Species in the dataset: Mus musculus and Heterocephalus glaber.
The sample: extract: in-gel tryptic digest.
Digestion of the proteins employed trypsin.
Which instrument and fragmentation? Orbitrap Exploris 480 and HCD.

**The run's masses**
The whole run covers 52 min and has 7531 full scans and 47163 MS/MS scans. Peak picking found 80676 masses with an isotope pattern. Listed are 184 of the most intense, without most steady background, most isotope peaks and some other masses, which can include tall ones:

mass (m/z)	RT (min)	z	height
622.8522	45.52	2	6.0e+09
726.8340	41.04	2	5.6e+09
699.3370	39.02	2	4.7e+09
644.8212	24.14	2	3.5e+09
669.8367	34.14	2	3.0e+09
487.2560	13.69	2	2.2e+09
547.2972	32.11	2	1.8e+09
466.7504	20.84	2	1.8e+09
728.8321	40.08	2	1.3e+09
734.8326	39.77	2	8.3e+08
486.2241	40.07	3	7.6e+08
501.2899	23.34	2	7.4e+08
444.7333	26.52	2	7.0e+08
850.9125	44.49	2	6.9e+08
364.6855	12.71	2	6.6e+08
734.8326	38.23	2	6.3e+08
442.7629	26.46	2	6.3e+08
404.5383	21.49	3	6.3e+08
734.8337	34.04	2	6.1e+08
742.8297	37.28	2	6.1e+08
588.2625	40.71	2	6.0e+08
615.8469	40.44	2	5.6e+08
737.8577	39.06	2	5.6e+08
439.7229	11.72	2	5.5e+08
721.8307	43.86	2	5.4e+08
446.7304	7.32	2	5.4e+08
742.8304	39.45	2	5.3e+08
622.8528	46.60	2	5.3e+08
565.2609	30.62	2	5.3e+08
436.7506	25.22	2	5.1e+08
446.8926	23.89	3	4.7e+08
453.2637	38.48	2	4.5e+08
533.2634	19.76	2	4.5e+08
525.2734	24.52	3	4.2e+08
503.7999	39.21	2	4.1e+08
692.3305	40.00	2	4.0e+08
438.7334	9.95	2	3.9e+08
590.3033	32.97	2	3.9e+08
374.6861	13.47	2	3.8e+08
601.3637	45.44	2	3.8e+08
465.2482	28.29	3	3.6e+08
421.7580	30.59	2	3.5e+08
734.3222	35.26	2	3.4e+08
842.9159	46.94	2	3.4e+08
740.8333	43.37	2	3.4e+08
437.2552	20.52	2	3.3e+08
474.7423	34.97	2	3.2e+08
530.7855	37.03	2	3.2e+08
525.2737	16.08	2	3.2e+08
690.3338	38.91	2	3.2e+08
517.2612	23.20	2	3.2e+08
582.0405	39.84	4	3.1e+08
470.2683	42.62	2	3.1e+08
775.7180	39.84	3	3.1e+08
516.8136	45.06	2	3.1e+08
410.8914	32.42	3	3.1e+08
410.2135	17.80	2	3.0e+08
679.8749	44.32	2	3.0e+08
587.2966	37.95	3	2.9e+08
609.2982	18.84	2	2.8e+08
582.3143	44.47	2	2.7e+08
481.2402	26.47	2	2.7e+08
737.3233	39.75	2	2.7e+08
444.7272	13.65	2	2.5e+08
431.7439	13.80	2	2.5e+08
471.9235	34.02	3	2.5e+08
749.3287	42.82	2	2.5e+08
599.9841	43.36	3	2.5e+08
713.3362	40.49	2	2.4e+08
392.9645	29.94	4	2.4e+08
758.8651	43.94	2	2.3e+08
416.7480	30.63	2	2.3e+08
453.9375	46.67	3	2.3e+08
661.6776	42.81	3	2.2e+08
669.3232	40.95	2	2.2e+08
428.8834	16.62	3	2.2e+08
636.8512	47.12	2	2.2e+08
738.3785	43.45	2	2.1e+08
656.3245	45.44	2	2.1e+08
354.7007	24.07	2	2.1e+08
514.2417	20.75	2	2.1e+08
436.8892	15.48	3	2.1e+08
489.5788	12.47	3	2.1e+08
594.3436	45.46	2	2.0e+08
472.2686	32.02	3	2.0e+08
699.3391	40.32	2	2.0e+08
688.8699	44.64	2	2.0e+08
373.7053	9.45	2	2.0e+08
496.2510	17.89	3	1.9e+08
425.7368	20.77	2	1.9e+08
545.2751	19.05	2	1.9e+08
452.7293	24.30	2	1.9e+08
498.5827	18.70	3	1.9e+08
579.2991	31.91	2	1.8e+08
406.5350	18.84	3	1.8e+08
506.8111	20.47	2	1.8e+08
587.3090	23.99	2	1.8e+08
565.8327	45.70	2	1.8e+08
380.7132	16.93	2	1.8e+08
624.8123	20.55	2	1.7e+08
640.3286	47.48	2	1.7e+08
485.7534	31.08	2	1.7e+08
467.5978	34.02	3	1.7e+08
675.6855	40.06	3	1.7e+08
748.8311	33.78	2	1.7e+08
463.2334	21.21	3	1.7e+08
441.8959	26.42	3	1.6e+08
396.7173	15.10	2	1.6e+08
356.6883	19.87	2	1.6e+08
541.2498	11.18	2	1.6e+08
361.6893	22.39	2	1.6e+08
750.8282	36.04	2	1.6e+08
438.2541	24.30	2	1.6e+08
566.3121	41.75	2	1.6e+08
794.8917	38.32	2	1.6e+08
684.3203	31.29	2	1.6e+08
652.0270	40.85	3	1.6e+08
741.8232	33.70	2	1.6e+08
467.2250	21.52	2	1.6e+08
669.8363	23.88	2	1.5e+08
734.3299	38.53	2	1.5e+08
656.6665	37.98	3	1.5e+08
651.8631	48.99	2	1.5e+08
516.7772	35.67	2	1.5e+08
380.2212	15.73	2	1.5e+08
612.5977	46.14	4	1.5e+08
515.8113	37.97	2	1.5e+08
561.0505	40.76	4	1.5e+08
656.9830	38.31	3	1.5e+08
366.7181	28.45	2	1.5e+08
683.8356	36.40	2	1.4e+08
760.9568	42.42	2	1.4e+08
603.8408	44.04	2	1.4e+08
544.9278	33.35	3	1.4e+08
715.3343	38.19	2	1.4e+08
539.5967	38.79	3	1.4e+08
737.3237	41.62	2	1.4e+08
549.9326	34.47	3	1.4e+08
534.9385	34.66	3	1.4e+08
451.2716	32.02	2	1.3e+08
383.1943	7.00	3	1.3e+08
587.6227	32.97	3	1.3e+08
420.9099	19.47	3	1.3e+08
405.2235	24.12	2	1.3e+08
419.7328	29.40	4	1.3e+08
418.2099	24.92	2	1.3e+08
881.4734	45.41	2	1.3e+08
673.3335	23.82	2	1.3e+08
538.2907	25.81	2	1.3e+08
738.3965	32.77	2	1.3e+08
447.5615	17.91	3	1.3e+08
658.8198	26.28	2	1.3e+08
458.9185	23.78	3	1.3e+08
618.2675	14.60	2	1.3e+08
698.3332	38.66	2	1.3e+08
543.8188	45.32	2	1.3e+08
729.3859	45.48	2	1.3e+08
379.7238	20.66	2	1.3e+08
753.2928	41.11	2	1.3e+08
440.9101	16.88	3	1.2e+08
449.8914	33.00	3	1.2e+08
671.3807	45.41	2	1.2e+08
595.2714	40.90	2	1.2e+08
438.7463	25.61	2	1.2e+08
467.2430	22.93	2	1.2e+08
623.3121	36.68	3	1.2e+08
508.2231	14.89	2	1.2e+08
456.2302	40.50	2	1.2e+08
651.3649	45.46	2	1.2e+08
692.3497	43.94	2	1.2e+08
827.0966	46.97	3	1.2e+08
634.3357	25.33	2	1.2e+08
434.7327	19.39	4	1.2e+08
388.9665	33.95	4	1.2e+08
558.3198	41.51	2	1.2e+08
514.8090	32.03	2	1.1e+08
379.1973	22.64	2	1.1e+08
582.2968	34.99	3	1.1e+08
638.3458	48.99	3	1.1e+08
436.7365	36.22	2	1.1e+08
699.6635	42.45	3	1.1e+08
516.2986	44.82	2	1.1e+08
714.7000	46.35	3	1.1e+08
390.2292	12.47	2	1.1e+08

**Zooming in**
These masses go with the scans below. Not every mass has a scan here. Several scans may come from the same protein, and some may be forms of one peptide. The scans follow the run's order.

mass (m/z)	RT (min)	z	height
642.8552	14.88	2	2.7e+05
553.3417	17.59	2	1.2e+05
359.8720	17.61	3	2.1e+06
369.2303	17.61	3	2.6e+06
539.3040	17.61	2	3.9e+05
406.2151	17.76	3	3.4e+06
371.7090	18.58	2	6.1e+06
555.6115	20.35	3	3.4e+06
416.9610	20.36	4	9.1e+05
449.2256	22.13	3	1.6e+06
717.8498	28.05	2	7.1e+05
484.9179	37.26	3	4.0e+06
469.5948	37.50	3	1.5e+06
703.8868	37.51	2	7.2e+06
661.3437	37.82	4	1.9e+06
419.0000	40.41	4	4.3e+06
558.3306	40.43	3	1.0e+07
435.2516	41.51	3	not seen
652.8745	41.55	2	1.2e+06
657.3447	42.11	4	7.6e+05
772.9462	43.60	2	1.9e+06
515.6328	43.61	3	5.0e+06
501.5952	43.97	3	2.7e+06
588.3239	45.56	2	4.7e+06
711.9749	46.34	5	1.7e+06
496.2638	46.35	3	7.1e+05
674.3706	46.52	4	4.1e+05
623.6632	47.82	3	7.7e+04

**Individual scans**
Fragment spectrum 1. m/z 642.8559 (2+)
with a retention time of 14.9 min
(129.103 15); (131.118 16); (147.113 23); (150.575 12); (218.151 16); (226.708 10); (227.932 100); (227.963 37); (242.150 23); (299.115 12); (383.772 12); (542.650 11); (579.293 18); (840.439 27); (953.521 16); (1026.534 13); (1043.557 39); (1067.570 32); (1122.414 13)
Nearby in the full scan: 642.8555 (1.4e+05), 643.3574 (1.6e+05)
Matched peaks: 147.113 [y1 +K] | 218.151 [y2 +A] | 1043.557 [y9] | 242.150 [b2 +LQ] | 840.439 [b7] | 953.521 [b8 +L] | 1067.570 [b9 +N] | 129.103 [y1-H2O] | 1026.534 [y9-NH3]
Putative peptide: LQAQRNELNAK [very high, 99%]
Protein: 26S proteasome regulatory subunit 8 (Psmc5, P62196, Mus musculus)

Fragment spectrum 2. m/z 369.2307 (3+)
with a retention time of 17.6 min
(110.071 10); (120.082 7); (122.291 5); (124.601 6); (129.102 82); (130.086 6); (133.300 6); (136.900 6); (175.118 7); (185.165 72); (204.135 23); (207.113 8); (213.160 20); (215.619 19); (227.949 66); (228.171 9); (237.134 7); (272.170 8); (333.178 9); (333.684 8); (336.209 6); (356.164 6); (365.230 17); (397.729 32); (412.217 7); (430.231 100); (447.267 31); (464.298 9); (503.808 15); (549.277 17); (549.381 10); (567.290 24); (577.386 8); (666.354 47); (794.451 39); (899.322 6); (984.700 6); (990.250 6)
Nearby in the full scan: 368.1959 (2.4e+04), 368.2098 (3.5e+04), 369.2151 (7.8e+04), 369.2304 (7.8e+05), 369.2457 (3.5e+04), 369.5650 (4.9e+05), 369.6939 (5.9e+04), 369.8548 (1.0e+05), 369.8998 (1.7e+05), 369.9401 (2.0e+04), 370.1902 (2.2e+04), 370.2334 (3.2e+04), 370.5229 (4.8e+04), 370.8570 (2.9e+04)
Matched peaks: 204.135 [y2 +GK] | 333.178 [y3 +E] | 430.231 [y4 +P] | 215.619 [y4(2+)] | 567.290 [y5 +H] | 666.354 [y6 +V] | 333.684 [y6(2+)] | 794.451 [y7 +K] | 397.729 [y7(2+)] | 447.267 [y8(2+) +V] | 503.808 [y9(2+) +L] | 336.209 [y9(3+)] | 213.160 [b2 +VL] | 129.102 [y1-H2O] | 130.086 [y1-NH3] | 412.217 [y4-H2O] | 549.277 [y5-H2O] | 185.165 [a2] | 228.171 [internal VK] | 237.134 [internal VH] | 365.230 [internal KVH] | 464.298 [internal VKVH] | 110.071 [imm. H]
Putative peptide: VLVKVHPEGK [very high, 99%]
Protein: 26S proteasome regulatory subunit 8 (Psmc5, P62196, Mus musculus)

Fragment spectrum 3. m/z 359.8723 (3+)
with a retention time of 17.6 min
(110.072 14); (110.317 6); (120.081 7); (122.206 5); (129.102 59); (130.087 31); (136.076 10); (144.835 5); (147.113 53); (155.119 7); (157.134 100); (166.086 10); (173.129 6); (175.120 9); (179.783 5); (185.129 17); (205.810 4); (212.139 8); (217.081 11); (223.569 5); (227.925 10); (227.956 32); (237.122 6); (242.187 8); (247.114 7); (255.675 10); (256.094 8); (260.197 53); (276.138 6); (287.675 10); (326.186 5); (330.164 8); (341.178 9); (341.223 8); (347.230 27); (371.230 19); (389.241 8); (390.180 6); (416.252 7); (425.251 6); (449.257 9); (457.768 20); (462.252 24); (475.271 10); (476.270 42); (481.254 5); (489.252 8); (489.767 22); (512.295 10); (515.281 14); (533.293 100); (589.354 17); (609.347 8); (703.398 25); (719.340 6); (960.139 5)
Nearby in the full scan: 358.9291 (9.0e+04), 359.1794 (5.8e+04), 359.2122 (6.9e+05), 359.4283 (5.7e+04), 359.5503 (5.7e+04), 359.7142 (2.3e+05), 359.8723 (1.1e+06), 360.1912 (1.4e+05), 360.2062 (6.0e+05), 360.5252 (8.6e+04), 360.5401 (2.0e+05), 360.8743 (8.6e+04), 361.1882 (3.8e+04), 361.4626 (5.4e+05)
Matched peaks: 147.113 [y1 +K] | 260.197 [y2 +I] | 389.241 [y3 +E] | 476.270 [y4 +S] | 589.354 [y5 +L] | 703.398 [y6 +N] | 416.252 [y7(2+) +K] | 489.767 [y8(2+) +M[+15.9949]] | 247.114 [b2 +VM[+15.9949]] | 489.252 [b4 +KN] | 129.102 [y1-H2O] | 130.087 [y1-NH3] | 242.187 [y2-H2O] | 371.230 [y3-H2O] | 457.768 [y8-CH4SO(2+)] | 481.254 [y8-NH3(2+)] | 425.251 [b4-CH4SO] | 330.164 [internal LSE] | 390.180 [internal M[+15.9949]KN]
Putative peptide: VM[+15.9949]KNLSEIK [very high, 99%]
Protein: Cytochrome P450 2E1 (LOC101722366, A0AAX6QTB8, Heterocephalus glaber)

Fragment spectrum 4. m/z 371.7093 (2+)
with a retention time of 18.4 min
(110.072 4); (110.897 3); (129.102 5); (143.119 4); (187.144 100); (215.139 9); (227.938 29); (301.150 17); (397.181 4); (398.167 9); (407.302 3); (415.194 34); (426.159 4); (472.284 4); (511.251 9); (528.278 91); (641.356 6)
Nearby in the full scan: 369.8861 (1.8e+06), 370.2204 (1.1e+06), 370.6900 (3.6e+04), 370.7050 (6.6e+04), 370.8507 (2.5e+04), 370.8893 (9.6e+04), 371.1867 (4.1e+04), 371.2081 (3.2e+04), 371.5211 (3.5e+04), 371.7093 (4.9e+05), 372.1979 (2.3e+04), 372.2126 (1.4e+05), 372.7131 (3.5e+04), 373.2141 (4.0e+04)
Matched peaks: no ion series assigned
Putative peptide: no reliable match

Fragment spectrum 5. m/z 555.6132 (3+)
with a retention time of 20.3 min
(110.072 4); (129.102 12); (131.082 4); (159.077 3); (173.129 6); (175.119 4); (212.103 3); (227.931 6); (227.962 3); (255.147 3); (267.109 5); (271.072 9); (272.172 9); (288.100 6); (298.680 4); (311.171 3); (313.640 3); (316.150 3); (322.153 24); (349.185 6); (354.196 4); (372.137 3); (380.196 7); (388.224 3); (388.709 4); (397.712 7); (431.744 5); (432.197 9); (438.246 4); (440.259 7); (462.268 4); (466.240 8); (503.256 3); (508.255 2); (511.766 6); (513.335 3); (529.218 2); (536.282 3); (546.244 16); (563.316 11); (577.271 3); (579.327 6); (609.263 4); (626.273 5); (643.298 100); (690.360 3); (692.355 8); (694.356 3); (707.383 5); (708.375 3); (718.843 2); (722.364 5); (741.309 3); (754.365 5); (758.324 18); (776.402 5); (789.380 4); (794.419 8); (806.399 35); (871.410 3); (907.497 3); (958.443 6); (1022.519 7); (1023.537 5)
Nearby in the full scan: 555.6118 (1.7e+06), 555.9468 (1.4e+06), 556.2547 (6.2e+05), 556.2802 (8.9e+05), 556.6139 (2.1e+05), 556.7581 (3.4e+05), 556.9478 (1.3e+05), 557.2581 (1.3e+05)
Matched peaks: 175.119 [y1 +R] | 272.172 [y2 +P] | 432.197 [y3 +C[+57.0215]] | 546.244 [y4 +N] | 643.298 [y5 +P] | 322.153 [y5(2+)] | 758.324 [y6 +D] | 871.410 [y7 +L] | 958.443 [y8 +S] | 466.240 [b4] | 579.327 [b5 +L] | 707.383 [b6 +Q] | 354.196 [b6(2+)] | 794.419 [b7 +S] | 397.712 [b7(2+)] | 907.497 [b8 +L] | 1022.519 [b9 +D] | 511.766 [b9(2+)] | 255.147 [y2-NH3] | 529.218 [y4-NH3] | 626.273 [y5-NH3] | 313.640 [y5-NH3(2+)] | 311.171 [b3-H2O] | 690.360 [b6-NH3] | 776.402 [b7-H2O] | 388.709 [b7-H2O(2+)] | 503.256 [b9-NH3(2+)] | 438.246 [a4] | 212.103 [internal PN] | 267.109 [internal EH] | 316.150 [internal SLD] | 372.137 [internal PNC[+57.0215]] | 380.196 [internal EHL] | 508.255 [internal EHLQ] | 110.072 [imm. H]
Putative peptide: AKEHLQSLDPNC[+57.0215]PR [very high, 99%]
Protein: Cytochrome P450 2E1 (LOC101722366, A0AAX6QTB8, Heterocephalus glaber)

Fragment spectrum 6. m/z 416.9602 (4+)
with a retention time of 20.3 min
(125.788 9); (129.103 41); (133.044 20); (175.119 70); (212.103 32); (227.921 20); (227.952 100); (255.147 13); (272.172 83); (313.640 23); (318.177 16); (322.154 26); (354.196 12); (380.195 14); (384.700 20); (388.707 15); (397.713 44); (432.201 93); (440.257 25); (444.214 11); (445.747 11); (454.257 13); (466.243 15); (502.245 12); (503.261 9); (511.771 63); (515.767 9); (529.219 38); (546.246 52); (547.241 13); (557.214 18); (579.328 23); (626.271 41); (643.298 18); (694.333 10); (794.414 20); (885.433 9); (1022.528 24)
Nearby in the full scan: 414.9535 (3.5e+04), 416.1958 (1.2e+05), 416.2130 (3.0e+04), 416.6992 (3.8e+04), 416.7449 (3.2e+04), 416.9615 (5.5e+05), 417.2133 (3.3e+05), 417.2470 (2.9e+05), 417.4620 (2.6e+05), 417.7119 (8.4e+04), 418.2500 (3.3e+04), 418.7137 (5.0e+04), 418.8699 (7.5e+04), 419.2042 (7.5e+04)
The same neutral mass as scan 5, in a different charge state and at about the same time. Recurring here: that scan's b9, b9(2+), y1, y2, y3, y4, y5 and y5(2+).
Matched peaks: 175.119 [y1 +R] | 272.172 [y2 +P] | 432.201 [y3 +C[+57.0215]] | 546.246 [y4 +N] | 643.298 [y5 +P] | 322.154 [y5(2+)] | 466.243 [b4] | 579.328 [b5 +L] | 354.196 [b6(2+) +Q] | 794.414 [b7 +S] | 397.713 [b7(2+)] | 454.257 [b8(2+) +L] | 1022.528 [b9 +D] | 511.771 [b9(2+)] | 255.147 [y2-NH3] | 529.219 [y4-NH3] | 626.271 [y5-NH3] | 313.640 [y5-NH3(2+)] | 388.707 [b7-H2O(2+)] | 445.747 [b8-NH3(2+)] | 503.261 [b9-NH3(2+)] | 212.103 [internal PN] | 380.195 [internal EHL] | 133.044 [imm. C(cam)]
Putative peptide: AKEHLQSLDPNC[+57.0215]PR [very high, 98%]
Protein: Cytochrome P450 2E1 (LOC101722366, A0AAX6QTB8, Heterocephalus glaber)

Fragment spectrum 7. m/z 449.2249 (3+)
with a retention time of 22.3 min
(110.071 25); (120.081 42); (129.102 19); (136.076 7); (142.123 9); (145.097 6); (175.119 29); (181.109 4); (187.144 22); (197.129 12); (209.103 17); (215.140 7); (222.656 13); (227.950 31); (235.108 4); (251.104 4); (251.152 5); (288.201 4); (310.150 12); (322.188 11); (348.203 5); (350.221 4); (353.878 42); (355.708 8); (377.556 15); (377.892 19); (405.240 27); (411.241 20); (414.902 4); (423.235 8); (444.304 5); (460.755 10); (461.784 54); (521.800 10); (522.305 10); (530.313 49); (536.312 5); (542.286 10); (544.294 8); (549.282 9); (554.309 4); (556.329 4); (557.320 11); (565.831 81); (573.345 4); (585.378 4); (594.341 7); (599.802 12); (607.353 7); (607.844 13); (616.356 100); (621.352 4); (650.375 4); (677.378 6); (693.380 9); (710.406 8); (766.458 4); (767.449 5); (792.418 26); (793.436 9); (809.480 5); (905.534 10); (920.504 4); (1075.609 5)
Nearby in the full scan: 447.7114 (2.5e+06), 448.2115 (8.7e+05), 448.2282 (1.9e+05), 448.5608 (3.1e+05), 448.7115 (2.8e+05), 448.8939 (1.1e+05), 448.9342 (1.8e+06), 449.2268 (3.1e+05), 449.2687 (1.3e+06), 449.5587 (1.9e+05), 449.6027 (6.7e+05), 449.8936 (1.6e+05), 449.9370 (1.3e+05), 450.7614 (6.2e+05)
Matched peaks: 175.119 [y1 +R] | 288.201 [y2 +L] | 549.282 [y4 +TC[+57.0215]] | 677.378 [y5 +K] | 792.418 [y6 +D] | 920.504 [y7 +K] | 460.755 [y7(2+)] | 542.286 [y8(2+) +Y] | 599.802 [y9(2+) +D] | 235.108 [a2] | 120.081 [imm. F] | 136.076 [imm. Y]
Putative peptide: FDYKDKTC[+57.0215]LR [very high, 99%]
Protein: Cytochrome P450 2E1 (LOC101722366, A0AAX6QTB8, Heterocephalus glaber)
Likely interfering peptide: ITAHLVHELRR (3+, m/z 448.93): 215.140 [b2] | 423.235 [b4] | 444.304 [y3] | 573.345 [y4] | 710.406 [y5] | 809.480 [y6]

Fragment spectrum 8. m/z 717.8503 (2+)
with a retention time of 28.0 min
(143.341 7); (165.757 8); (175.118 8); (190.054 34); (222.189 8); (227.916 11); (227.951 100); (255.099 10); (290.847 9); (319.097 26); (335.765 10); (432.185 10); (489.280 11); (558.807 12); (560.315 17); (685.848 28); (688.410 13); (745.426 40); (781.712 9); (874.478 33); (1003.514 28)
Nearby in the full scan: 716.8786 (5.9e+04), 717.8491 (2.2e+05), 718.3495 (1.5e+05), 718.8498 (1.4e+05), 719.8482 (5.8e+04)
Matched peaks: 175.118 [y1 +R] | 489.280 [y5] | 560.315 [y6 +A] | 688.410 [y7 +K] | 745.426 [y8 +G] | 874.478 [y9 +E] | 1003.514 [y10 +E] | 558.807 [y11(2+) +L] | 190.054 [b1 +[+42.0106]-M[+15.9949]] | 319.097 [b2 +E] | 432.185 [b3 +L] | 255.099 [b2-CH4SO] | 685.848 [precursor-CH4SO(2+)]
Putative peptide: [+42.0106]-M[+15.9949]ELEEGKAGSGLR [very high, 99%]
Protein: 26S proteasome regulatory subunit 8 (Psmc5, P62196, Mus musculus)

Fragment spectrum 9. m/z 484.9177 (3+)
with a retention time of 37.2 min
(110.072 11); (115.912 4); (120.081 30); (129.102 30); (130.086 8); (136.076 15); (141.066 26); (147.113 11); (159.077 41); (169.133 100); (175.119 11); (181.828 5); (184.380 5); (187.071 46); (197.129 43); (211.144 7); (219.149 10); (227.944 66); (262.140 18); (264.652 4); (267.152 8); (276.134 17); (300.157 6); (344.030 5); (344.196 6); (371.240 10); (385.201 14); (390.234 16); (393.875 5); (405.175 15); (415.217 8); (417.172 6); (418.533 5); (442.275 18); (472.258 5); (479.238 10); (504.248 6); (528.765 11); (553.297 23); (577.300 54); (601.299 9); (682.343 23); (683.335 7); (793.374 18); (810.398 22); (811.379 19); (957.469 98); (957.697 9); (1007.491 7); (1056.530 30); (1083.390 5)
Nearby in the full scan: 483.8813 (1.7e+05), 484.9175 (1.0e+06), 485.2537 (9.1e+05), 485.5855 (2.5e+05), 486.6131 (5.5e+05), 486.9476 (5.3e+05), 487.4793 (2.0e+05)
Matched peaks: 147.113 [y1 +K] | 262.140 [y2 +D] | 390.234 [y3 +K] | 553.297 [y4 +Y] | 682.343 [y5 +E] | 810.398 [y6 +Q] | 957.469 [y7 +F] | 479.238 [y7(2+)] | 1056.530 [y8 +V] | 577.300 [y9(2+) +P] | 385.201 [y9(3+)] | 187.071 [b2 +GE] | 300.157 [b3 +I] | 129.102 [y1-H2O] | 130.086 [y1-NH3] | 793.374 [y6-NH3] | 159.077 [a2] | 169.133 [internal PV-CO] | 197.129 [internal PV] | 211.144 [internal IP] | 276.134 [internal FQ] | 344.196 [internal PVF] | 405.175 [internal FQE] | 472.258 [internal PVFQ] | 504.248 [internal VFQE] | 601.299 [internal PVFQE] | 120.081 [imm. F] | 136.076 [imm. Y]
Putative peptide: GEIPVFQEYKDK [very high, 99%]
Protein: Cytochrome P450 2E1 (LOC101722366, A0AAX6QTB8, Heterocephalus glaber)

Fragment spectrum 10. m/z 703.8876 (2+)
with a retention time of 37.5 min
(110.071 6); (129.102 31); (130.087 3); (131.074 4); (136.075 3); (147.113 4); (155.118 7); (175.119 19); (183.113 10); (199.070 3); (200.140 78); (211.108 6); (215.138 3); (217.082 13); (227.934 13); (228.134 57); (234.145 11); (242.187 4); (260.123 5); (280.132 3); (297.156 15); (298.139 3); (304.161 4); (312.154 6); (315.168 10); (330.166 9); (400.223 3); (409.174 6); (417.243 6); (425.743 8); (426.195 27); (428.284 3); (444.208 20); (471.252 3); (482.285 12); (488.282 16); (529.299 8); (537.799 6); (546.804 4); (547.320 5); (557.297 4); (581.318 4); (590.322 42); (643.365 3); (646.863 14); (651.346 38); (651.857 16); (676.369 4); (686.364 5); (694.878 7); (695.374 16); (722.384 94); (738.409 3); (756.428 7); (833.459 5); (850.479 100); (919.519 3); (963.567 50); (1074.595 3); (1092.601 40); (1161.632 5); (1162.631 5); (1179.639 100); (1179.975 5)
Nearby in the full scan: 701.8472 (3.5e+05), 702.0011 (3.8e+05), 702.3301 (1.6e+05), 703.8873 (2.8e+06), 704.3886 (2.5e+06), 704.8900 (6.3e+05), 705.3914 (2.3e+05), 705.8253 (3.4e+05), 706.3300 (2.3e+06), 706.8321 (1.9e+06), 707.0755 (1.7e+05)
Matched peaks: 175.119 [y1 +R] | 304.161 [y2 +E] | 417.243 [y3 +L] | 488.282 [y4 +A] | 651.346 [y5 +Y] | 722.384 [y6 +A] | 850.479 [y7 +K] | 425.743 [y7(2+)] | 963.567 [y8 +I] | 482.285 [y8(2+)] | 1092.601 [y9 +E] | 546.804 [y9(2+)] | 1179.639 [y10 +S] | 590.322 [y10(2+)] | 646.863 [y11(2+) +L] | 228.134 [b2 +NL] | 315.168 [b3 +S] | 444.208 [b4 +E] | 557.297 [b5 +I] | 756.428 [b7 +KA] | 400.223 [y3-NH3] | 471.252 [y4-NH3] | 833.459 [y7-NH3] | 1074.595 [y9-H2O] | 537.799 [y9-H2O(2+)] | 1161.632 [y10-H2O] | 581.318 [y10-H2O(2+)] | 211.108 [b2-NH3] | 297.156 [b3-H2O] | 298.139 [b3-NH3] | 426.195 [b4-H2O] | 738.409 [b7-H2O] | 200.140 [a2] | 529.299 [a5] | 694.878 [precursor-H2O(2+)] | 695.374 [precursor-NH3(2+)] | 199.070 [internal SE-H2O] | 217.082 [internal SE] | 242.187 [internal IK] | 312.154 [internal LSE-H2O] | 330.166 [internal LSE] | 136.075 [imm. Y] | 1162.631 [y10-H2O isotope]
Putative peptide: NLSEIKAYALER [very high, 99%]
Protein: Cytochrome P450 2E1 (LOC101722366, A0AAX6QTB8, Heterocephalus glaber)

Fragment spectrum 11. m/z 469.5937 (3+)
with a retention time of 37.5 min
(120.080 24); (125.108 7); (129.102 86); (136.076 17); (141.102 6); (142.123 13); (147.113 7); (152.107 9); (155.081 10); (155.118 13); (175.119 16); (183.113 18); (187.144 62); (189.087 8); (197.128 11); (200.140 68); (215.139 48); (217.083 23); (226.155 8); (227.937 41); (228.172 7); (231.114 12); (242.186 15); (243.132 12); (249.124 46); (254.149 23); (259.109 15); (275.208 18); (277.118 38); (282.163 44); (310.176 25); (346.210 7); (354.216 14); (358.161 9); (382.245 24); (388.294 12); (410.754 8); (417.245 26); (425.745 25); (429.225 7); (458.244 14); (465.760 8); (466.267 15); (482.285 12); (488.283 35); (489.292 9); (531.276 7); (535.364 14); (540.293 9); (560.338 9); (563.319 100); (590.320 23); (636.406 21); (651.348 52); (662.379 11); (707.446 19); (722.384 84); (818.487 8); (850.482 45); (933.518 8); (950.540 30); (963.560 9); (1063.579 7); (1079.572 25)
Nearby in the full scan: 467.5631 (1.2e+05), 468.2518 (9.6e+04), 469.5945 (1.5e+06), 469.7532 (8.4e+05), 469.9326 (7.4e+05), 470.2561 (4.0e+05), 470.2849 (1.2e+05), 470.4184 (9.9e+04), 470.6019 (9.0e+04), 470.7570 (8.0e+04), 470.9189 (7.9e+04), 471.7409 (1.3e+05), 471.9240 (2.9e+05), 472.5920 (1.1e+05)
Same neutral mass as scan 10, at another charge and at about the same time. The peaks in common include scan 10's y4, y5, y6, y7, y7(2+), y8, y8(2+) and y10(2+).
Matched peaks: 175.119 [y1 +R] | 417.245 [y3 +LE] | 488.283 [y4 +A] | 651.348 [y5 +Y] | 722.384 [y6 +A] | 850.482 [y7 +K] | 425.745 [y7(2+)] | 963.560 [y8 +I] | 482.285 [y8(2+)] | 590.320 [y10(2+) +SE] | 200.140 [a2] | 136.076 [imm. Y]
Putative peptide: NLSEIKAYALER [very high, 99%]
Protein: Cytochrome P450 2E1 (LOC101722366, A0AAX6QTB8, Heterocephalus glaber)

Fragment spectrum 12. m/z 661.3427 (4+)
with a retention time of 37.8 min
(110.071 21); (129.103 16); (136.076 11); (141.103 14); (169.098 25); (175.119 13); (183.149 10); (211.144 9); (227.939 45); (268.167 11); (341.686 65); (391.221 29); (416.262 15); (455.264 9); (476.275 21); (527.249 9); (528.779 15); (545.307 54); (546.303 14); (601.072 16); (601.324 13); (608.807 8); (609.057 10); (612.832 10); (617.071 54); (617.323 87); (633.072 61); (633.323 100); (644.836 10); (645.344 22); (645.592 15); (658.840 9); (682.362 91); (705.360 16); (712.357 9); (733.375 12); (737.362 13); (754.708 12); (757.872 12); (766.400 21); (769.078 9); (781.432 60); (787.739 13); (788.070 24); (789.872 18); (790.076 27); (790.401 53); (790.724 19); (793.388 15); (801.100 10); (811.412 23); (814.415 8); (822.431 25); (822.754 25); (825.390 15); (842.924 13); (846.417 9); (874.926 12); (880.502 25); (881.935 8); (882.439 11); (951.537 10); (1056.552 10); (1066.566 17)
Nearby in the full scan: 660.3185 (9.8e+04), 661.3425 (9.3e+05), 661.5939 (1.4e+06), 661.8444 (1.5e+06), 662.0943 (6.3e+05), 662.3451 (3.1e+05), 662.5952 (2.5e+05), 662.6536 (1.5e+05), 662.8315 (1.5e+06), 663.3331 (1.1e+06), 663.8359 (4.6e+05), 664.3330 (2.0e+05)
Matched peaks: 175.119 [y1 +R] | 416.262 [y3 +IQ] | 545.307 [y4 +E] | 682.362 [y5 +H] | 341.686 [y5(2+)] | 781.432 [y6 +V] | 391.221 [y6(2+)] | 880.502 [y7 +V] | 951.537 [y8 +A] | 476.275 [y8(2+)] | 1066.566 [y9 +D] | 737.362 [y12(2+) +PYM[+15.9949]] | 754.708 [y18(3+)] | 787.739 [y19(3+) +V] | 811.412 [y20(3+) +A] | 608.807 [y20(4+)] | 633.072 [y21(4+) +P] | 211.144 [b2 +IP] | 846.417 [b14(2+)] | 881.935 [b15(2+) +A] | 705.360 [y12-CH4SO(2+)] | 183.149 [a2] | 645.344 [precursor-CH4SO(4+)] | 268.167 [internal PAV] | 110.071 [imm. H] | 136.076 [imm. Y] | 609.057 [y20(4+) isotope] | 633.323 [y21(4+) isotope] | 645.592 [precursor-CH4SO(4+) isotope] | 788.070 [y19(3+) isotope] | 882.439 [b15(2+) isotope]
Putative peptide: IPAVKDRLEM[+15.9949]PYM[+15.9949]DAVVHEIQR [very high, 99%]
Protein: Cytochrome P450 2E1 (LOC101722366, A0AAX6QTB8, Heterocephalus glaber)

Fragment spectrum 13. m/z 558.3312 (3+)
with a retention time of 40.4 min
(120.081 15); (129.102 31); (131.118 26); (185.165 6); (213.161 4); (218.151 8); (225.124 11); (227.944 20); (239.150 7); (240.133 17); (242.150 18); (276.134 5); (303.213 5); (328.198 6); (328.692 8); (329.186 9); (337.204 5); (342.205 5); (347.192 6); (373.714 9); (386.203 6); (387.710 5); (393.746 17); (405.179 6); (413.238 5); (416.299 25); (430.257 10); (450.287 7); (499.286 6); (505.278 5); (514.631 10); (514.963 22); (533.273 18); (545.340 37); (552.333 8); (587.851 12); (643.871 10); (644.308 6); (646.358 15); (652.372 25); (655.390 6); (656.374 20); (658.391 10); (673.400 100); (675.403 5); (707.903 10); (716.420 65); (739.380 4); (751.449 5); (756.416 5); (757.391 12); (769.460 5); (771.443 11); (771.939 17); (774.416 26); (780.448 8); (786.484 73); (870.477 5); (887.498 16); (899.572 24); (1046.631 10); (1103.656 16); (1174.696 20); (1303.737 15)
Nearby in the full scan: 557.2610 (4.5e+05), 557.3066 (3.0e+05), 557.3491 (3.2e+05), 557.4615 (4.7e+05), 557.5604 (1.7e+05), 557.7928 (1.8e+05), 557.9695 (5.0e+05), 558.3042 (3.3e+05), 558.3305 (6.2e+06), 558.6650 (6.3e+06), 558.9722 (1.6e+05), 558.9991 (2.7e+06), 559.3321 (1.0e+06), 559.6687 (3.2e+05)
Matched peaks: 303.213 [y2 +RK] | 416.299 [y3 +L] | 545.340 [y4 +E] | 673.400 [y5 +Q] | 337.204 [y5(2+)] | 786.484 [y6 +L] | 393.746 [y6(2+)] | 899.572 [y7 +L] | 450.287 [y7(2+)] | 1046.631 [y8 +F] | 1103.656 [y9 +G] | 552.333 [y9(2+)] | 1174.696 [y10 +A] | 587.851 [y10(2+)] | 1303.737 [y11 +E] | 652.372 [y11(2+)] | 716.420 [y12(2+) +K] | 780.448 [y13(2+) +Q] | 242.150 [b2 +IQ] | 499.286 [b4 +KE] | 774.416 [b7 +AGF] | 387.710 [b7(2+)] | 887.498 [b8 +L] | 129.102 [y1-H2O] | 655.390 [y5-H2O] | 656.374 [y5-NH3] | 328.198 [y5-H2O(2+)] | 328.692 [y5-NH3(2+)] | 769.460 [y6-NH3] | 707.903 [y12-NH3(2+)] | 771.443 [y13-H2O(2+)] | 771.939 [y13-NH3(2+)] | 225.124 [b2-NH3] | 757.391 [b7-NH3] | 870.477 [b8-NH3] | 276.134 [internal AGF] | 386.203 [internal QKE] | 405.179 [internal EAGF] | 120.081 [imm. F]
Putative peptide: IQKEAGFLLQELRK [very high, 99%]
Protein: Cytochrome P450 2E1 (LOC101722366, A0AAX6QTB8, Heterocephalus glaber)

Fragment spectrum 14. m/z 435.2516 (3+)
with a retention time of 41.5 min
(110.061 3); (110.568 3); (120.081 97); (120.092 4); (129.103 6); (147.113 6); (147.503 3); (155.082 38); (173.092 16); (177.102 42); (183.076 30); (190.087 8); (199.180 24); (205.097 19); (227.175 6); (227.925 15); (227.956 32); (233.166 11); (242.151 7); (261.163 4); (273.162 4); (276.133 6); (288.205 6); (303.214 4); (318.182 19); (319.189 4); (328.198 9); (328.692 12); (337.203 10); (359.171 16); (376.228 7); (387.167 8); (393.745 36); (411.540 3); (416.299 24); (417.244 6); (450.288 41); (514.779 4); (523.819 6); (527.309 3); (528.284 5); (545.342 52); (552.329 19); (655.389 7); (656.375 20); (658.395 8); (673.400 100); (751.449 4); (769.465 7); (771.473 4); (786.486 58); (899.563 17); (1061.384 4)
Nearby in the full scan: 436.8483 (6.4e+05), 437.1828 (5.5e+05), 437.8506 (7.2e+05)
Compared with scan 13, the neutral mass is about 369.24 Da lighter. The peaks in common include scan 13's y4, y5, y5(2+), y6, y6(2+), y7, y7(2+) and y9(2+).
Matched peaks: 147.113 [y1 +K] | 303.214 [y2 +R] | 416.299 [y3 +L] | 545.342 [y4 +E] | 673.400 [y5 +Q] | 337.203 [y5(2+)] | 786.486 [y6 +L] | 393.745 [y6(2+)] | 899.563 [y7 +L] | 450.288 [y7(2+)] | 523.819 [y8(2+) +F] | 552.329 [y9(2+) +G] | 129.103 [y1-H2O] | 655.389 [y5-H2O] | 656.375 [y5-NH3] | 328.198 [y5-H2O(2+)] | 328.692 [y5-NH3(2+)] | 769.465 [y6-NH3] | 183.076 [b2-H2O] | 387.167 [b4-H2O] | 173.092 [a2] | 177.102 [internal GF-CO] | 199.180 [internal LL-CO] | 205.097 [internal GF] | 227.175 [internal LL] | 233.166 [internal FL-CO] | 242.151 [internal LQ] | 261.163 [internal FL] | 276.133 [internal AGF] | 318.182 [internal GFL] | 120.081 [imm. F]
Putative peptide: EAGFLLQELRK [very high, 99%]
Protein: Cytochrome P450 2E1 (LOC101722366, A0AAX6QTB8, Heterocephalus glaber)

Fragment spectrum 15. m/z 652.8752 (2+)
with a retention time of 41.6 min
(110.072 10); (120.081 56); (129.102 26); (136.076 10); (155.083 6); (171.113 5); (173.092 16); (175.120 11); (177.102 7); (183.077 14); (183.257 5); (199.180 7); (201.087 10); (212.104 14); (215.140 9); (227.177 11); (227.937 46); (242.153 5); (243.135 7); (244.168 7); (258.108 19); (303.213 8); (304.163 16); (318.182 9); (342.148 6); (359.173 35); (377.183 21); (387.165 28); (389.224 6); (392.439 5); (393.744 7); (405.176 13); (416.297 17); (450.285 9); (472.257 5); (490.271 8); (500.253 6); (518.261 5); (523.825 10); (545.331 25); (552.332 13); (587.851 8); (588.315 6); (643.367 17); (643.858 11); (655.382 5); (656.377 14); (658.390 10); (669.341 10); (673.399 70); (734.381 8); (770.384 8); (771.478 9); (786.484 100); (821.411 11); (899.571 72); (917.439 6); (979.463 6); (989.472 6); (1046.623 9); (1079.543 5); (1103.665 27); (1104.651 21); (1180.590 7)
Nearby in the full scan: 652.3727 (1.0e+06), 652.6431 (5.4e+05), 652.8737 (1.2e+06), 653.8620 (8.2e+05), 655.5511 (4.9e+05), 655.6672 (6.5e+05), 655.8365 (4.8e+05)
Matched peaks: 303.213 [y2 +RK] | 416.297 [y3 +L] | 545.331 [y4 +E] | 673.399 [y5 +Q] | 786.484 [y6 +L] | 393.744 [y6(2+)] | 899.571 [y7 +L] | 450.285 [y7(2+)] | 1046.623 [y8 +F] | 523.825 [y8(2+)] | 1103.665 [y9 +G] | 552.332 [y9(2+)] | 587.851 [y10(2+) +A] | 201.087 [b2 +EA] | 258.108 [b3 +G] | 405.176 [b4 +F] | 518.261 [b5 +L] | 129.102 [y1-H2O] | 655.382 [y5-H2O] | 656.377 [y5-NH3] | 183.077 [b2-H2O] | 387.165 [b4-H2O] | 500.253 [b5-H2O] | 173.092 [a2] | 377.183 [a4] | 643.367 [precursor-H2O(2+)] | 643.858 [precursor-NH3(2+)] | 199.180 [internal LL-CO] | 215.140 [internal EL-CO] | 227.177 [internal LL] | 243.135 [internal EL] | 318.182 [internal GFL] | 120.081 [imm. F]
Putative peptide: EAGFLLQELRK isolated at M+1 [very high, 99%]
Protein: Cytochrome P450 2E1 (LOC101722366, A0AAX6QTB8, Heterocephalus glaber)

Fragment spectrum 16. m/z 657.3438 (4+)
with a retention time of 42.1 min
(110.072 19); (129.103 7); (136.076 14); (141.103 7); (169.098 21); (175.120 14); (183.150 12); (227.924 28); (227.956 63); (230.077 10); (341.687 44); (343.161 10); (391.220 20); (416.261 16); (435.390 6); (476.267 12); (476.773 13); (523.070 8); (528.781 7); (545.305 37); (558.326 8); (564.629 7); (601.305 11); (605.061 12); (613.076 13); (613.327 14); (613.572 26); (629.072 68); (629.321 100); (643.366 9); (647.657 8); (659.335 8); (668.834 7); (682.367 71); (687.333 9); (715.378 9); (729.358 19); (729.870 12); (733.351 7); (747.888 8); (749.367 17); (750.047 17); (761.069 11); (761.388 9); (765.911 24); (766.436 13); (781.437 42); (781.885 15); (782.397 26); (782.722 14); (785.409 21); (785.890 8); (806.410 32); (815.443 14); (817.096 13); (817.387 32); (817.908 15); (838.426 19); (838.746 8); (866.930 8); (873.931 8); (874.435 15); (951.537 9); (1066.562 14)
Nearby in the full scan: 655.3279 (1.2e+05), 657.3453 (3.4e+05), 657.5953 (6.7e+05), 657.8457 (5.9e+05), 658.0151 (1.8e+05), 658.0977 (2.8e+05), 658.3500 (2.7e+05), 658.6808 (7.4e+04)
Compared with scan 12, this peptide measures about 16.00 Da lighter. The peaks in common include scan 12's y4, y5, y5(2+), y6, y6(2+), y8, y8(2+) and y9. Shifted by that mass, divided by the ion's charge: that scan's b14(2+) to 838.426, b15(2+) to 873.931, y12(2+) to 729.358, y18(3+) to 749.367, y19(3+) to 782.397.
Matched peaks: 175.120 [y1 +R] | 416.261 [y3 +IQ] | 545.305 [y4 +E] | 682.367 [y5 +H] | 341.687 [y5(2+)] | 781.437 [y6 +V] | 391.220 [y6(2+)] | 951.537 [y8 +AV] | 476.267 [y8(2+)] | 1066.562 [y9 +D] | 729.358 [y12(2+) +PYM] | 749.367 [y18(3+)] | 782.397 [y19(3+) +V] | 629.072 [y21(4+) +PA] | 715.378 [b12(2+)] | 838.426 [b14(2+) +MD] | 873.931 [b15(2+) +A] | 183.150 [a2] | 110.072 [imm. H] | 136.076 [imm. Y] | 476.773 [y8(2+) isotope] | 629.321 [y21(4+) isotope] | 874.435 [b15(2+) isotope]
Putative peptide: IPAVKDRLEM[+15.9949]PYMDAVVHEIQR [very high, 98%]
Protein: Cytochrome P450 2E1 (LOC101722366, A0AAX6QTB8, Heterocephalus glaber)

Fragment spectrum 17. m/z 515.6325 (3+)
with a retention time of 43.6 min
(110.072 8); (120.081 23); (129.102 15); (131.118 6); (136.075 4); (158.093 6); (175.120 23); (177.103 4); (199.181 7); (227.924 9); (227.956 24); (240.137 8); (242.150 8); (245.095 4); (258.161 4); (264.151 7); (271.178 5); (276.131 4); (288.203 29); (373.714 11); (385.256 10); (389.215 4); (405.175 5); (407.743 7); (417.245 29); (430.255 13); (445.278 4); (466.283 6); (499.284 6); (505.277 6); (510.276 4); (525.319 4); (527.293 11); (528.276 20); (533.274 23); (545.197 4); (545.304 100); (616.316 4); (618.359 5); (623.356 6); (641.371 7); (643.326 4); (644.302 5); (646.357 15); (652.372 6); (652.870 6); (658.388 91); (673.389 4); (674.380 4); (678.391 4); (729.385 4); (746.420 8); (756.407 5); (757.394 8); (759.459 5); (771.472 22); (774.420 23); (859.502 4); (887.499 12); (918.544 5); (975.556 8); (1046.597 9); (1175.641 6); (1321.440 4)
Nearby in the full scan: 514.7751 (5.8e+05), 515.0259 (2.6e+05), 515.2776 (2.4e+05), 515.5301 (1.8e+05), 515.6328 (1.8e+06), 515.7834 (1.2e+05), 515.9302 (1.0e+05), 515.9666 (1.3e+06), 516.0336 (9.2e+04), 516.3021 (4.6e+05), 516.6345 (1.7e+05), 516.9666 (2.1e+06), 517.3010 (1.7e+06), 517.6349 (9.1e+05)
Compared with scan 13, this peptide measures about 128.10 Da lighter. Recurring here: scan 13's b2, b4, b7 and b8. Moved by the same mass: that scan's y2 to 175.120 (y1 here), y3 to 288.203 (y2 here), y4 to 417.245 (y3 here), y5 to 545.304 (y4 here), y6 to 658.388 (y5 here).
Matched peaks: 175.120 [y1 +R] | 288.203 [y2 +L] | 417.245 [y3 +E] | 545.304 [y4 +Q] | 658.388 [y5 +L] | 771.472 [y6 +L] | 918.544 [y7 +F] | 975.556 [y8 +G] | 1046.597 [y9 +A] | 1175.641 [y10 +E] | 652.372 [y11(2+) +K] | 242.150 [b2 +IQ] | 499.284 [b4 +KE] | 774.420 [b7 +AGF] | 887.499 [b8 +L] | 158.093 [y1-NH3] | 271.178 [y2-NH3] | 527.293 [y4-H2O] | 528.276 [y4-NH3] | 264.151 [y4-H2O(2+)] | 756.407 [b7-H2O] | 757.394 [b7-NH3] | 746.420 [a7] | 859.502 [a8] | 405.175 [internal EAGF] | 120.081 [imm. F] | 652.870 [y11(2+) isotope]
Putative peptide: IQKEAGFLLQELR [very high, 99%]
Protein: Cytochrome P450 2E1 (LOC101722366, A0AAX6QTB8, Heterocephalus glaber)

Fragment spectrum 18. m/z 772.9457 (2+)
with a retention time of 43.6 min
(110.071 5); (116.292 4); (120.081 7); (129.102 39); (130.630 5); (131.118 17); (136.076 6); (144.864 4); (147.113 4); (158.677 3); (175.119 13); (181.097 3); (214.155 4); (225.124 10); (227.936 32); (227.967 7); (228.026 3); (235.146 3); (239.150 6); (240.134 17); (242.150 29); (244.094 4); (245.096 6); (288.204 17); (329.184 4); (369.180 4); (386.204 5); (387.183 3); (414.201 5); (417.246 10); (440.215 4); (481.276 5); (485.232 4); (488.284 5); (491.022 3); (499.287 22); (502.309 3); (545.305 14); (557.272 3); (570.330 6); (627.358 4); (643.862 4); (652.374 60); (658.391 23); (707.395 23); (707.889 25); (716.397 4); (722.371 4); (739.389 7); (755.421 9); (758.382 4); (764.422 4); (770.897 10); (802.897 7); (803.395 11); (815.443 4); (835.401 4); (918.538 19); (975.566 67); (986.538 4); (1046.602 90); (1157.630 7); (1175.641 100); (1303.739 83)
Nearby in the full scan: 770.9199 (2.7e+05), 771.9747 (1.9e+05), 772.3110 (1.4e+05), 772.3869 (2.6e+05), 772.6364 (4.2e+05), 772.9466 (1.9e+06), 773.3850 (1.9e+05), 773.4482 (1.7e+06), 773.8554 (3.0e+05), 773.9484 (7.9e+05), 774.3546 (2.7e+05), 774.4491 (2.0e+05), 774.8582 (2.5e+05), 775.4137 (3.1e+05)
The same neutral mass as scan 17, in a different charge state and at about the same time. Shared peaks include scan 17's y3, y4, y5, y7, y8, y9, y10 and y11(2+).
Matched peaks: 175.119 [y1 +R] | 288.204 [y2 +L] | 417.246 [y3 +E] | 545.305 [y4 +Q] | 658.391 [y5 +L] | 918.538 [y7 +FL] | 975.566 [y8 +G] | 488.284 [y8(2+)] | 1046.602 [y9 +A] | 1175.641 [y10 +E] | 1303.739 [y11 +K] | 652.374 [y11(2+)] | 716.397 [y12(2+) +Q] | 242.150 [b2 +IQ] | 499.287 [b4 +KE] | 570.330 [b5 +A] | 1157.630 [y10-H2O] | 643.862 [y11-NH3(2+)] | 707.395 [y12-H2O(2+)] | 707.889 [y12-NH3(2+)] | 225.124 [b2-NH3] | 481.276 [b4-H2O] | 214.155 [a2] | 764.422 [precursor-NH3(2+)] | 329.184 [internal KEA] | 386.204 [internal QKE] | 120.081 [imm. F]
Putative peptide: IQKEAGFLLQELR [very high, 99%]
Protein: Cytochrome P450 2E1 (LOC101722366, A0AAX6QTB8, Heterocephalus glaber)

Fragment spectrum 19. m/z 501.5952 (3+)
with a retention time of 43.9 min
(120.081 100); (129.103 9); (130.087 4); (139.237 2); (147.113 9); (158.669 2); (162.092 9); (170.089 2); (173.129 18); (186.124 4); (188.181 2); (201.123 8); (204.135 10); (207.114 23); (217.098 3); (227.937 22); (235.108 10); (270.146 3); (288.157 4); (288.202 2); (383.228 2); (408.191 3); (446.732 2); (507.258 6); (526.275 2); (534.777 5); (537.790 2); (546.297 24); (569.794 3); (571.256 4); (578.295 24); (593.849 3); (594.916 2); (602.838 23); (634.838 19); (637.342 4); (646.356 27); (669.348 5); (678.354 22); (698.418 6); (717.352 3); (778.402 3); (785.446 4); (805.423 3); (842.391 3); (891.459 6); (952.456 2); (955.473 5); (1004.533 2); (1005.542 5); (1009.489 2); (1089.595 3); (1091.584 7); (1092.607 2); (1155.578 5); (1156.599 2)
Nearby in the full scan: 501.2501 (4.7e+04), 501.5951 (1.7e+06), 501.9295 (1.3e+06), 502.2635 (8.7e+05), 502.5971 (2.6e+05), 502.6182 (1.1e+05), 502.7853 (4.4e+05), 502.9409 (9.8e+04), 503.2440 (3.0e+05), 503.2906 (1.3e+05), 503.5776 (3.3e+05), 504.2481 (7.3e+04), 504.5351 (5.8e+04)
Matched peaks: 147.113 [y1 +K] | 204.135 [y2 +G] | 408.191 [y4 +GM[+15.9949]] | 571.256 [y5 +Y] | 842.391 [y7 +RD] | 955.473 [y8 +L] | 534.777 [y9(2+) +I] | 1155.578 [y10 +S] | 578.295 [y10(2+)] | 634.838 [y11(2+) +L] | 678.354 [y12(2+) +S] | 235.108 [b2 +FS] | 129.103 [y1-H2O] | 130.087 [y1-NH3] | 186.124 [y2-H2O] | 507.258 [y5-CH4SO] | 1091.584 [y10-CH4SO] | 546.297 [y10-CH4SO(2+)] | 602.838 [y11-CH4SO(2+)] | 646.356 [y12-CH4SO(2+)] | 669.348 [y12-H2O(2+)] | 217.098 [b2-H2O] | 207.114 [a2] | 173.129 [internal SL-CO] | 201.123 [internal SL] | 270.146 [internal SLS-H2O] | 288.157 [internal SLS] | 120.081 [imm. F]
Putative peptide: FSLSILRDYGM[+15.9949]GK [very high, 99%]
Protein: Cytochrome P450 2E1 (LOC101722366, A0AAX6QTB8, Heterocephalus glaber)

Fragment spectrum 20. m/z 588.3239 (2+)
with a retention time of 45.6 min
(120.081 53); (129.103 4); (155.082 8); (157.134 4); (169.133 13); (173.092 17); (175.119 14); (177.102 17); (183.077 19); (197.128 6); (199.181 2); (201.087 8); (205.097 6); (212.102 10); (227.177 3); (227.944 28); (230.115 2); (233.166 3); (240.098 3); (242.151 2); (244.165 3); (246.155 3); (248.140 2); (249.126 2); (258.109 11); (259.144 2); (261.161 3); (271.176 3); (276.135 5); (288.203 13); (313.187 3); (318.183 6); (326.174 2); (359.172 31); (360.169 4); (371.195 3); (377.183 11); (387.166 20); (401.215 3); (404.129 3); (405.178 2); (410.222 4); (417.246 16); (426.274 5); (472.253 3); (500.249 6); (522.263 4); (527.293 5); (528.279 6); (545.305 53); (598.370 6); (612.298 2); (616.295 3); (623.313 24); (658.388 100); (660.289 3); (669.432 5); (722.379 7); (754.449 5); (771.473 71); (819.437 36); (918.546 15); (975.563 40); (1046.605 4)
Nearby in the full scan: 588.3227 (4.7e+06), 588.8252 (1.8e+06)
Relative to scan 14, this peptide measures about 128.10 Da lighter. Moved by the same mass: scan 14's y2 to 175.119 (y1 here), y3 to 288.203 (y2 here), y4 to 417.246 (y3 here), y5 to 545.305 (y4 here), y6 to 658.388 (y5 here).
Matched peaks: 175.119 [y1 +R] | 288.203 [y2 +L] | 417.246 [y3 +E] | 545.305 [y4 +Q] | 658.388 [y5 +L] | 771.473 [y6 +L] | 918.546 [y7 +F] | 975.563 [y8 +G] | 1046.605 [y9 +A] | 201.087 [b2 +EA] | 258.109 [b3 +G] | 405.178 [b4 +F] | 271.176 [y2-NH3] | 527.293 [y4-H2O] | 528.279 [y4-NH3] | 754.449 [y6-NH3] | 183.077 [b2-H2O] | 240.098 [b3-H2O] | 387.166 [b4-H2O] | 500.249 [b5-H2O] | 173.092 [a2] | 230.115 [a3] | 377.183 [a4] | 177.102 [internal GF-CO] | 199.181 [internal LL-CO] | 205.097 [internal GF] | 227.177 [internal LL] | 233.166 [internal FL-CO] | 242.151 [internal LQ] | 261.161 [internal FL] | 276.135 [internal AGF] | 318.183 [internal GFL] | 371.195 [internal LQE] | 120.081 [imm. F]
Putative peptide: EAGFLLQELR [very high, 99%]
Protein: Cytochrome P450 2E1 (LOC101722366, A0AAX6QTB8, Heterocephalus glaber)

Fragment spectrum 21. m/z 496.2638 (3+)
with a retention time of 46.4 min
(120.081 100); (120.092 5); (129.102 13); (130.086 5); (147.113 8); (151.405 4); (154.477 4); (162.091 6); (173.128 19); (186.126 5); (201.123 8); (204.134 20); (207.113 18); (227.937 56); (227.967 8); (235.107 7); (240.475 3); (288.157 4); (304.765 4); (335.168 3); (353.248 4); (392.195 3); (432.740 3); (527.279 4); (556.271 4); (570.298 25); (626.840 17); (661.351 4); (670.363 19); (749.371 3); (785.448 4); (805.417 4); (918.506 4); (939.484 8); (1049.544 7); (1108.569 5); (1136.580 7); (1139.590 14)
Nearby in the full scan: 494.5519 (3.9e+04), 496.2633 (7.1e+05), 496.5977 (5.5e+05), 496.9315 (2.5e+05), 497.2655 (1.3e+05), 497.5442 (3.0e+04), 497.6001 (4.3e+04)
Against scan 19, this peptide measures about 15.99 Da lighter. The peaks in common include that scan's b2, y1 and y2. Shifted by that mass, divided by the ion's charge: scan 19's y4 to 392.195, y8 to 939.484, y10 to 1139.590, y10(2+) to 570.298, y11(2+) to 626.840.
Matched peaks: 147.113 [y1 +K] | 204.134 [y2 +G] | 335.168 [y3 +M] | 392.195 [y4 +G] | 939.484 [y8] | 1139.590 [y10 +SI] | 570.298 [y10(2+)] | 626.840 [y11(2+) +L] | 670.363 [y12(2+) +S] | 235.107 [b2 +FS] | 129.102 [y1-H2O] | 130.086 [y1-NH3] | 186.126 [y2-H2O] | 661.351 [y12-H2O(2+)] | 207.113 [a2] | 173.128 [internal SL-CO] | 201.123 [internal SL] | 288.157 [internal SLS] | 120.081 [imm. F]
Putative peptide: FSLSILRDYGMGK [very high, 99%]
Protein: Cytochrome P450 2E1 (LOC101722366, A0AAX6QTB8, Heterocephalus glaber)

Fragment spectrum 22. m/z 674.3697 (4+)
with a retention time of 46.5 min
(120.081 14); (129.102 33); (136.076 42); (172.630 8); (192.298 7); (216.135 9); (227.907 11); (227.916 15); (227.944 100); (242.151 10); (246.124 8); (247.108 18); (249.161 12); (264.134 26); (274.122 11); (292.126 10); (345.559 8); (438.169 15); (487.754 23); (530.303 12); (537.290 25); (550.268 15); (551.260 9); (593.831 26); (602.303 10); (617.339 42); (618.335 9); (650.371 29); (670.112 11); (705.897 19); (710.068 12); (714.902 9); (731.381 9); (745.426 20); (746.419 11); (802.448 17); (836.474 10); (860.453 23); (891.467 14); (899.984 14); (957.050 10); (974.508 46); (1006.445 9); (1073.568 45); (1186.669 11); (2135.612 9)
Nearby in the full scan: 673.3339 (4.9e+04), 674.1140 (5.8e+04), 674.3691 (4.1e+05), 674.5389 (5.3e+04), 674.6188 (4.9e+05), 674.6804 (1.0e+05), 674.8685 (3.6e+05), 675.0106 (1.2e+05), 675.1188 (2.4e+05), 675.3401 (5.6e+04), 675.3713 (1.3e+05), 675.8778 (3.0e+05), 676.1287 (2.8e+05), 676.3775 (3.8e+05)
Matched peaks: 530.303 [y4] | 617.339 [y5 +S] | 745.426 [y6 +K] | 860.453 [y7 +D] | 974.508 [y8 +N] | 487.754 [y8(2+)] | 1073.568 [y9 +V] | 537.290 [y9(2+)] | 1186.669 [y10 +I] | 593.831 [y10(2+)] | 650.371 [y11(2+) +L] | 899.984 [y15(2+)] | 292.126 [b2 +QY] | 705.897 [y12-NH3(2+)] | 891.467 [y15-NH3(2+)] | 274.122 [b2-H2O] | 438.169 [b3-NH3] | 550.268 [b4-H2O] | 551.260 [b4-NH3] | 802.448 [b13-H2O(2+)] | 264.134 [a2] | 670.112 [precursor-NH3(4+)] | 216.135 [internal SK] | 242.151 [internal LQ] | 136.076 [imm. Y]
Putative peptide: QYYLSKIEELQLIVNDKSQNLR [high, 90%]
Protein: 26S proteasome regulatory subunit 8 (Psmc5, P62196, Mus musculus)

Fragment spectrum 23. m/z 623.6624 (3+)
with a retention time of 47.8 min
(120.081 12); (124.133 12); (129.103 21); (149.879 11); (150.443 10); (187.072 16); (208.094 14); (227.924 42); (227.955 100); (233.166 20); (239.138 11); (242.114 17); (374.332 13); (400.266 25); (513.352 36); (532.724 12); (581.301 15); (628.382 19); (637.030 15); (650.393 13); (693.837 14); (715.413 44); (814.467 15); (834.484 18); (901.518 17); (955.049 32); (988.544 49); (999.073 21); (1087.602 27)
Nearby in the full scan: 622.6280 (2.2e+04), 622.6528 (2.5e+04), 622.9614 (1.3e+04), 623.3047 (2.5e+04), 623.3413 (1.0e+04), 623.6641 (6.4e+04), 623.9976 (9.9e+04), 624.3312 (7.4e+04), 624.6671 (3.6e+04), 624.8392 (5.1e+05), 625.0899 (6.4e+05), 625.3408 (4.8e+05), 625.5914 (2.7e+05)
Matched peaks: no ion series assigned
Putative peptide: unidentified

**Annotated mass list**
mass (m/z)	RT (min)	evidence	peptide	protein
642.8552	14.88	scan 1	LQAQRNELNAK	Psmc5
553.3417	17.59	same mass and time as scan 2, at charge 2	VLVKVHPEGK	Psmc5
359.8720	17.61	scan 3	VM[+15.9949]KNLSEIK	Cytochrome P450 2E1 (A0AAX6QTB8)
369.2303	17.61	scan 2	VLVKVHPEGK	Psmc5
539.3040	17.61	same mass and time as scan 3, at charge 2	VM[+15.9949]KNLSEIK	Cytochrome P450 2E1 (A0AAX6QTB8)
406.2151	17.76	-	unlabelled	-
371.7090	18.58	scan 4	unlabelled	-
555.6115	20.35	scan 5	AKEHLQSLDPNC[+57.0215]PR	Cytochrome P450 2E1 (A0AAX6QTB8)
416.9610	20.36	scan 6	AKEHLQSLDPNC[+57.0215]PR	Cytochrome P450 2E1 (A0AAX6QTB8)
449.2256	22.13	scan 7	FDYKDKTC[+57.0215]LR	Cytochrome P450 2E1 (A0AAX6QTB8)
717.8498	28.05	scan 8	[+42.0106]-M[+15.9949]ELEEGKAGSGLR	Psmc5
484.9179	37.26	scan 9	GEIPVFQEYKDK	Cytochrome P450 2E1 (A0AAX6QTB8)
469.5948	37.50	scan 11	NLSEIKAYALER	Cytochrome P450 2E1 (A0AAX6QTB8)
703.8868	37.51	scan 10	NLSEIKAYALER	Cytochrome P450 2E1 (A0AAX6QTB8)
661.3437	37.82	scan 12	IPAVKDRLEM[+15.9949]PYM[+15.9949]DAVVHEIQR	Cytochrome P450 2E1 (A0AAX6QTB8)
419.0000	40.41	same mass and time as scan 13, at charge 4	IQKEAGFLLQELRK	Cytochrome P450 2E1 (A0AAX6QTB8)
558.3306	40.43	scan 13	IQKEAGFLLQELRK	Cytochrome P450 2E1 (A0AAX6QTB8)
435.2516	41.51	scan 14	EAGFLLQELRK	Cytochrome P450 2E1 (A0AAX6QTB8)
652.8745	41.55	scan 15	EAGFLLQELRK isolated at M+1	Cytochrome P450 2E1 (A0AAX6QTB8)
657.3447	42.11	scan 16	IPAVKDRLEM[+15.9949]PYMDAVVHEIQR	Cytochrome P450 2E1 (A0AAX6QTB8)
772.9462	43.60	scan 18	IQKEAGFLLQELR	Cytochrome P450 2E1 (A0AAX6QTB8)
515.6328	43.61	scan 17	IQKEAGFLLQELR	Cytochrome P450 2E1 (A0AAX6QTB8)
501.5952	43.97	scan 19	FSLSILRDYGM[+15.9949]GK	Cytochrome P450 2E1 (A0AAX6QTB8)
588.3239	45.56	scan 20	EAGFLLQELR	Cytochrome P450 2E1 (A0AAX6QTB8)
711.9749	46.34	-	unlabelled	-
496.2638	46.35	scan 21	FSLSILRDYGMGK	Cytochrome P450 2E1 (A0AAX6QTB8)
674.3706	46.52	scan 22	QYYLSKIEELQLIVNDKSQNLR	Psmc5
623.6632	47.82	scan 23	unlabelled	-

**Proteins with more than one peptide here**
- Scans 1, 2, 8 and 22: 4 peptides of 26S proteasome regulatory subunit 8 (Psmc5, P62196, Mus musculus). These scans cover residues 9-43, 45-55 and 85-94 of its 406 residues.
- Scans 3, 5, 6, 7, 9, 10, 11, 12, 13, 14, 15, 16, 17, 18, 19, 20 and 21: 11 peptides of Cytochrome P450 2E1 (LOC101722366, A0AAX6QTB8, Heterocephalus glaber). These scans cover residues 101-112, 128-140, 147-160, 189-198, 235-263 and 339-360 of its 494 residues.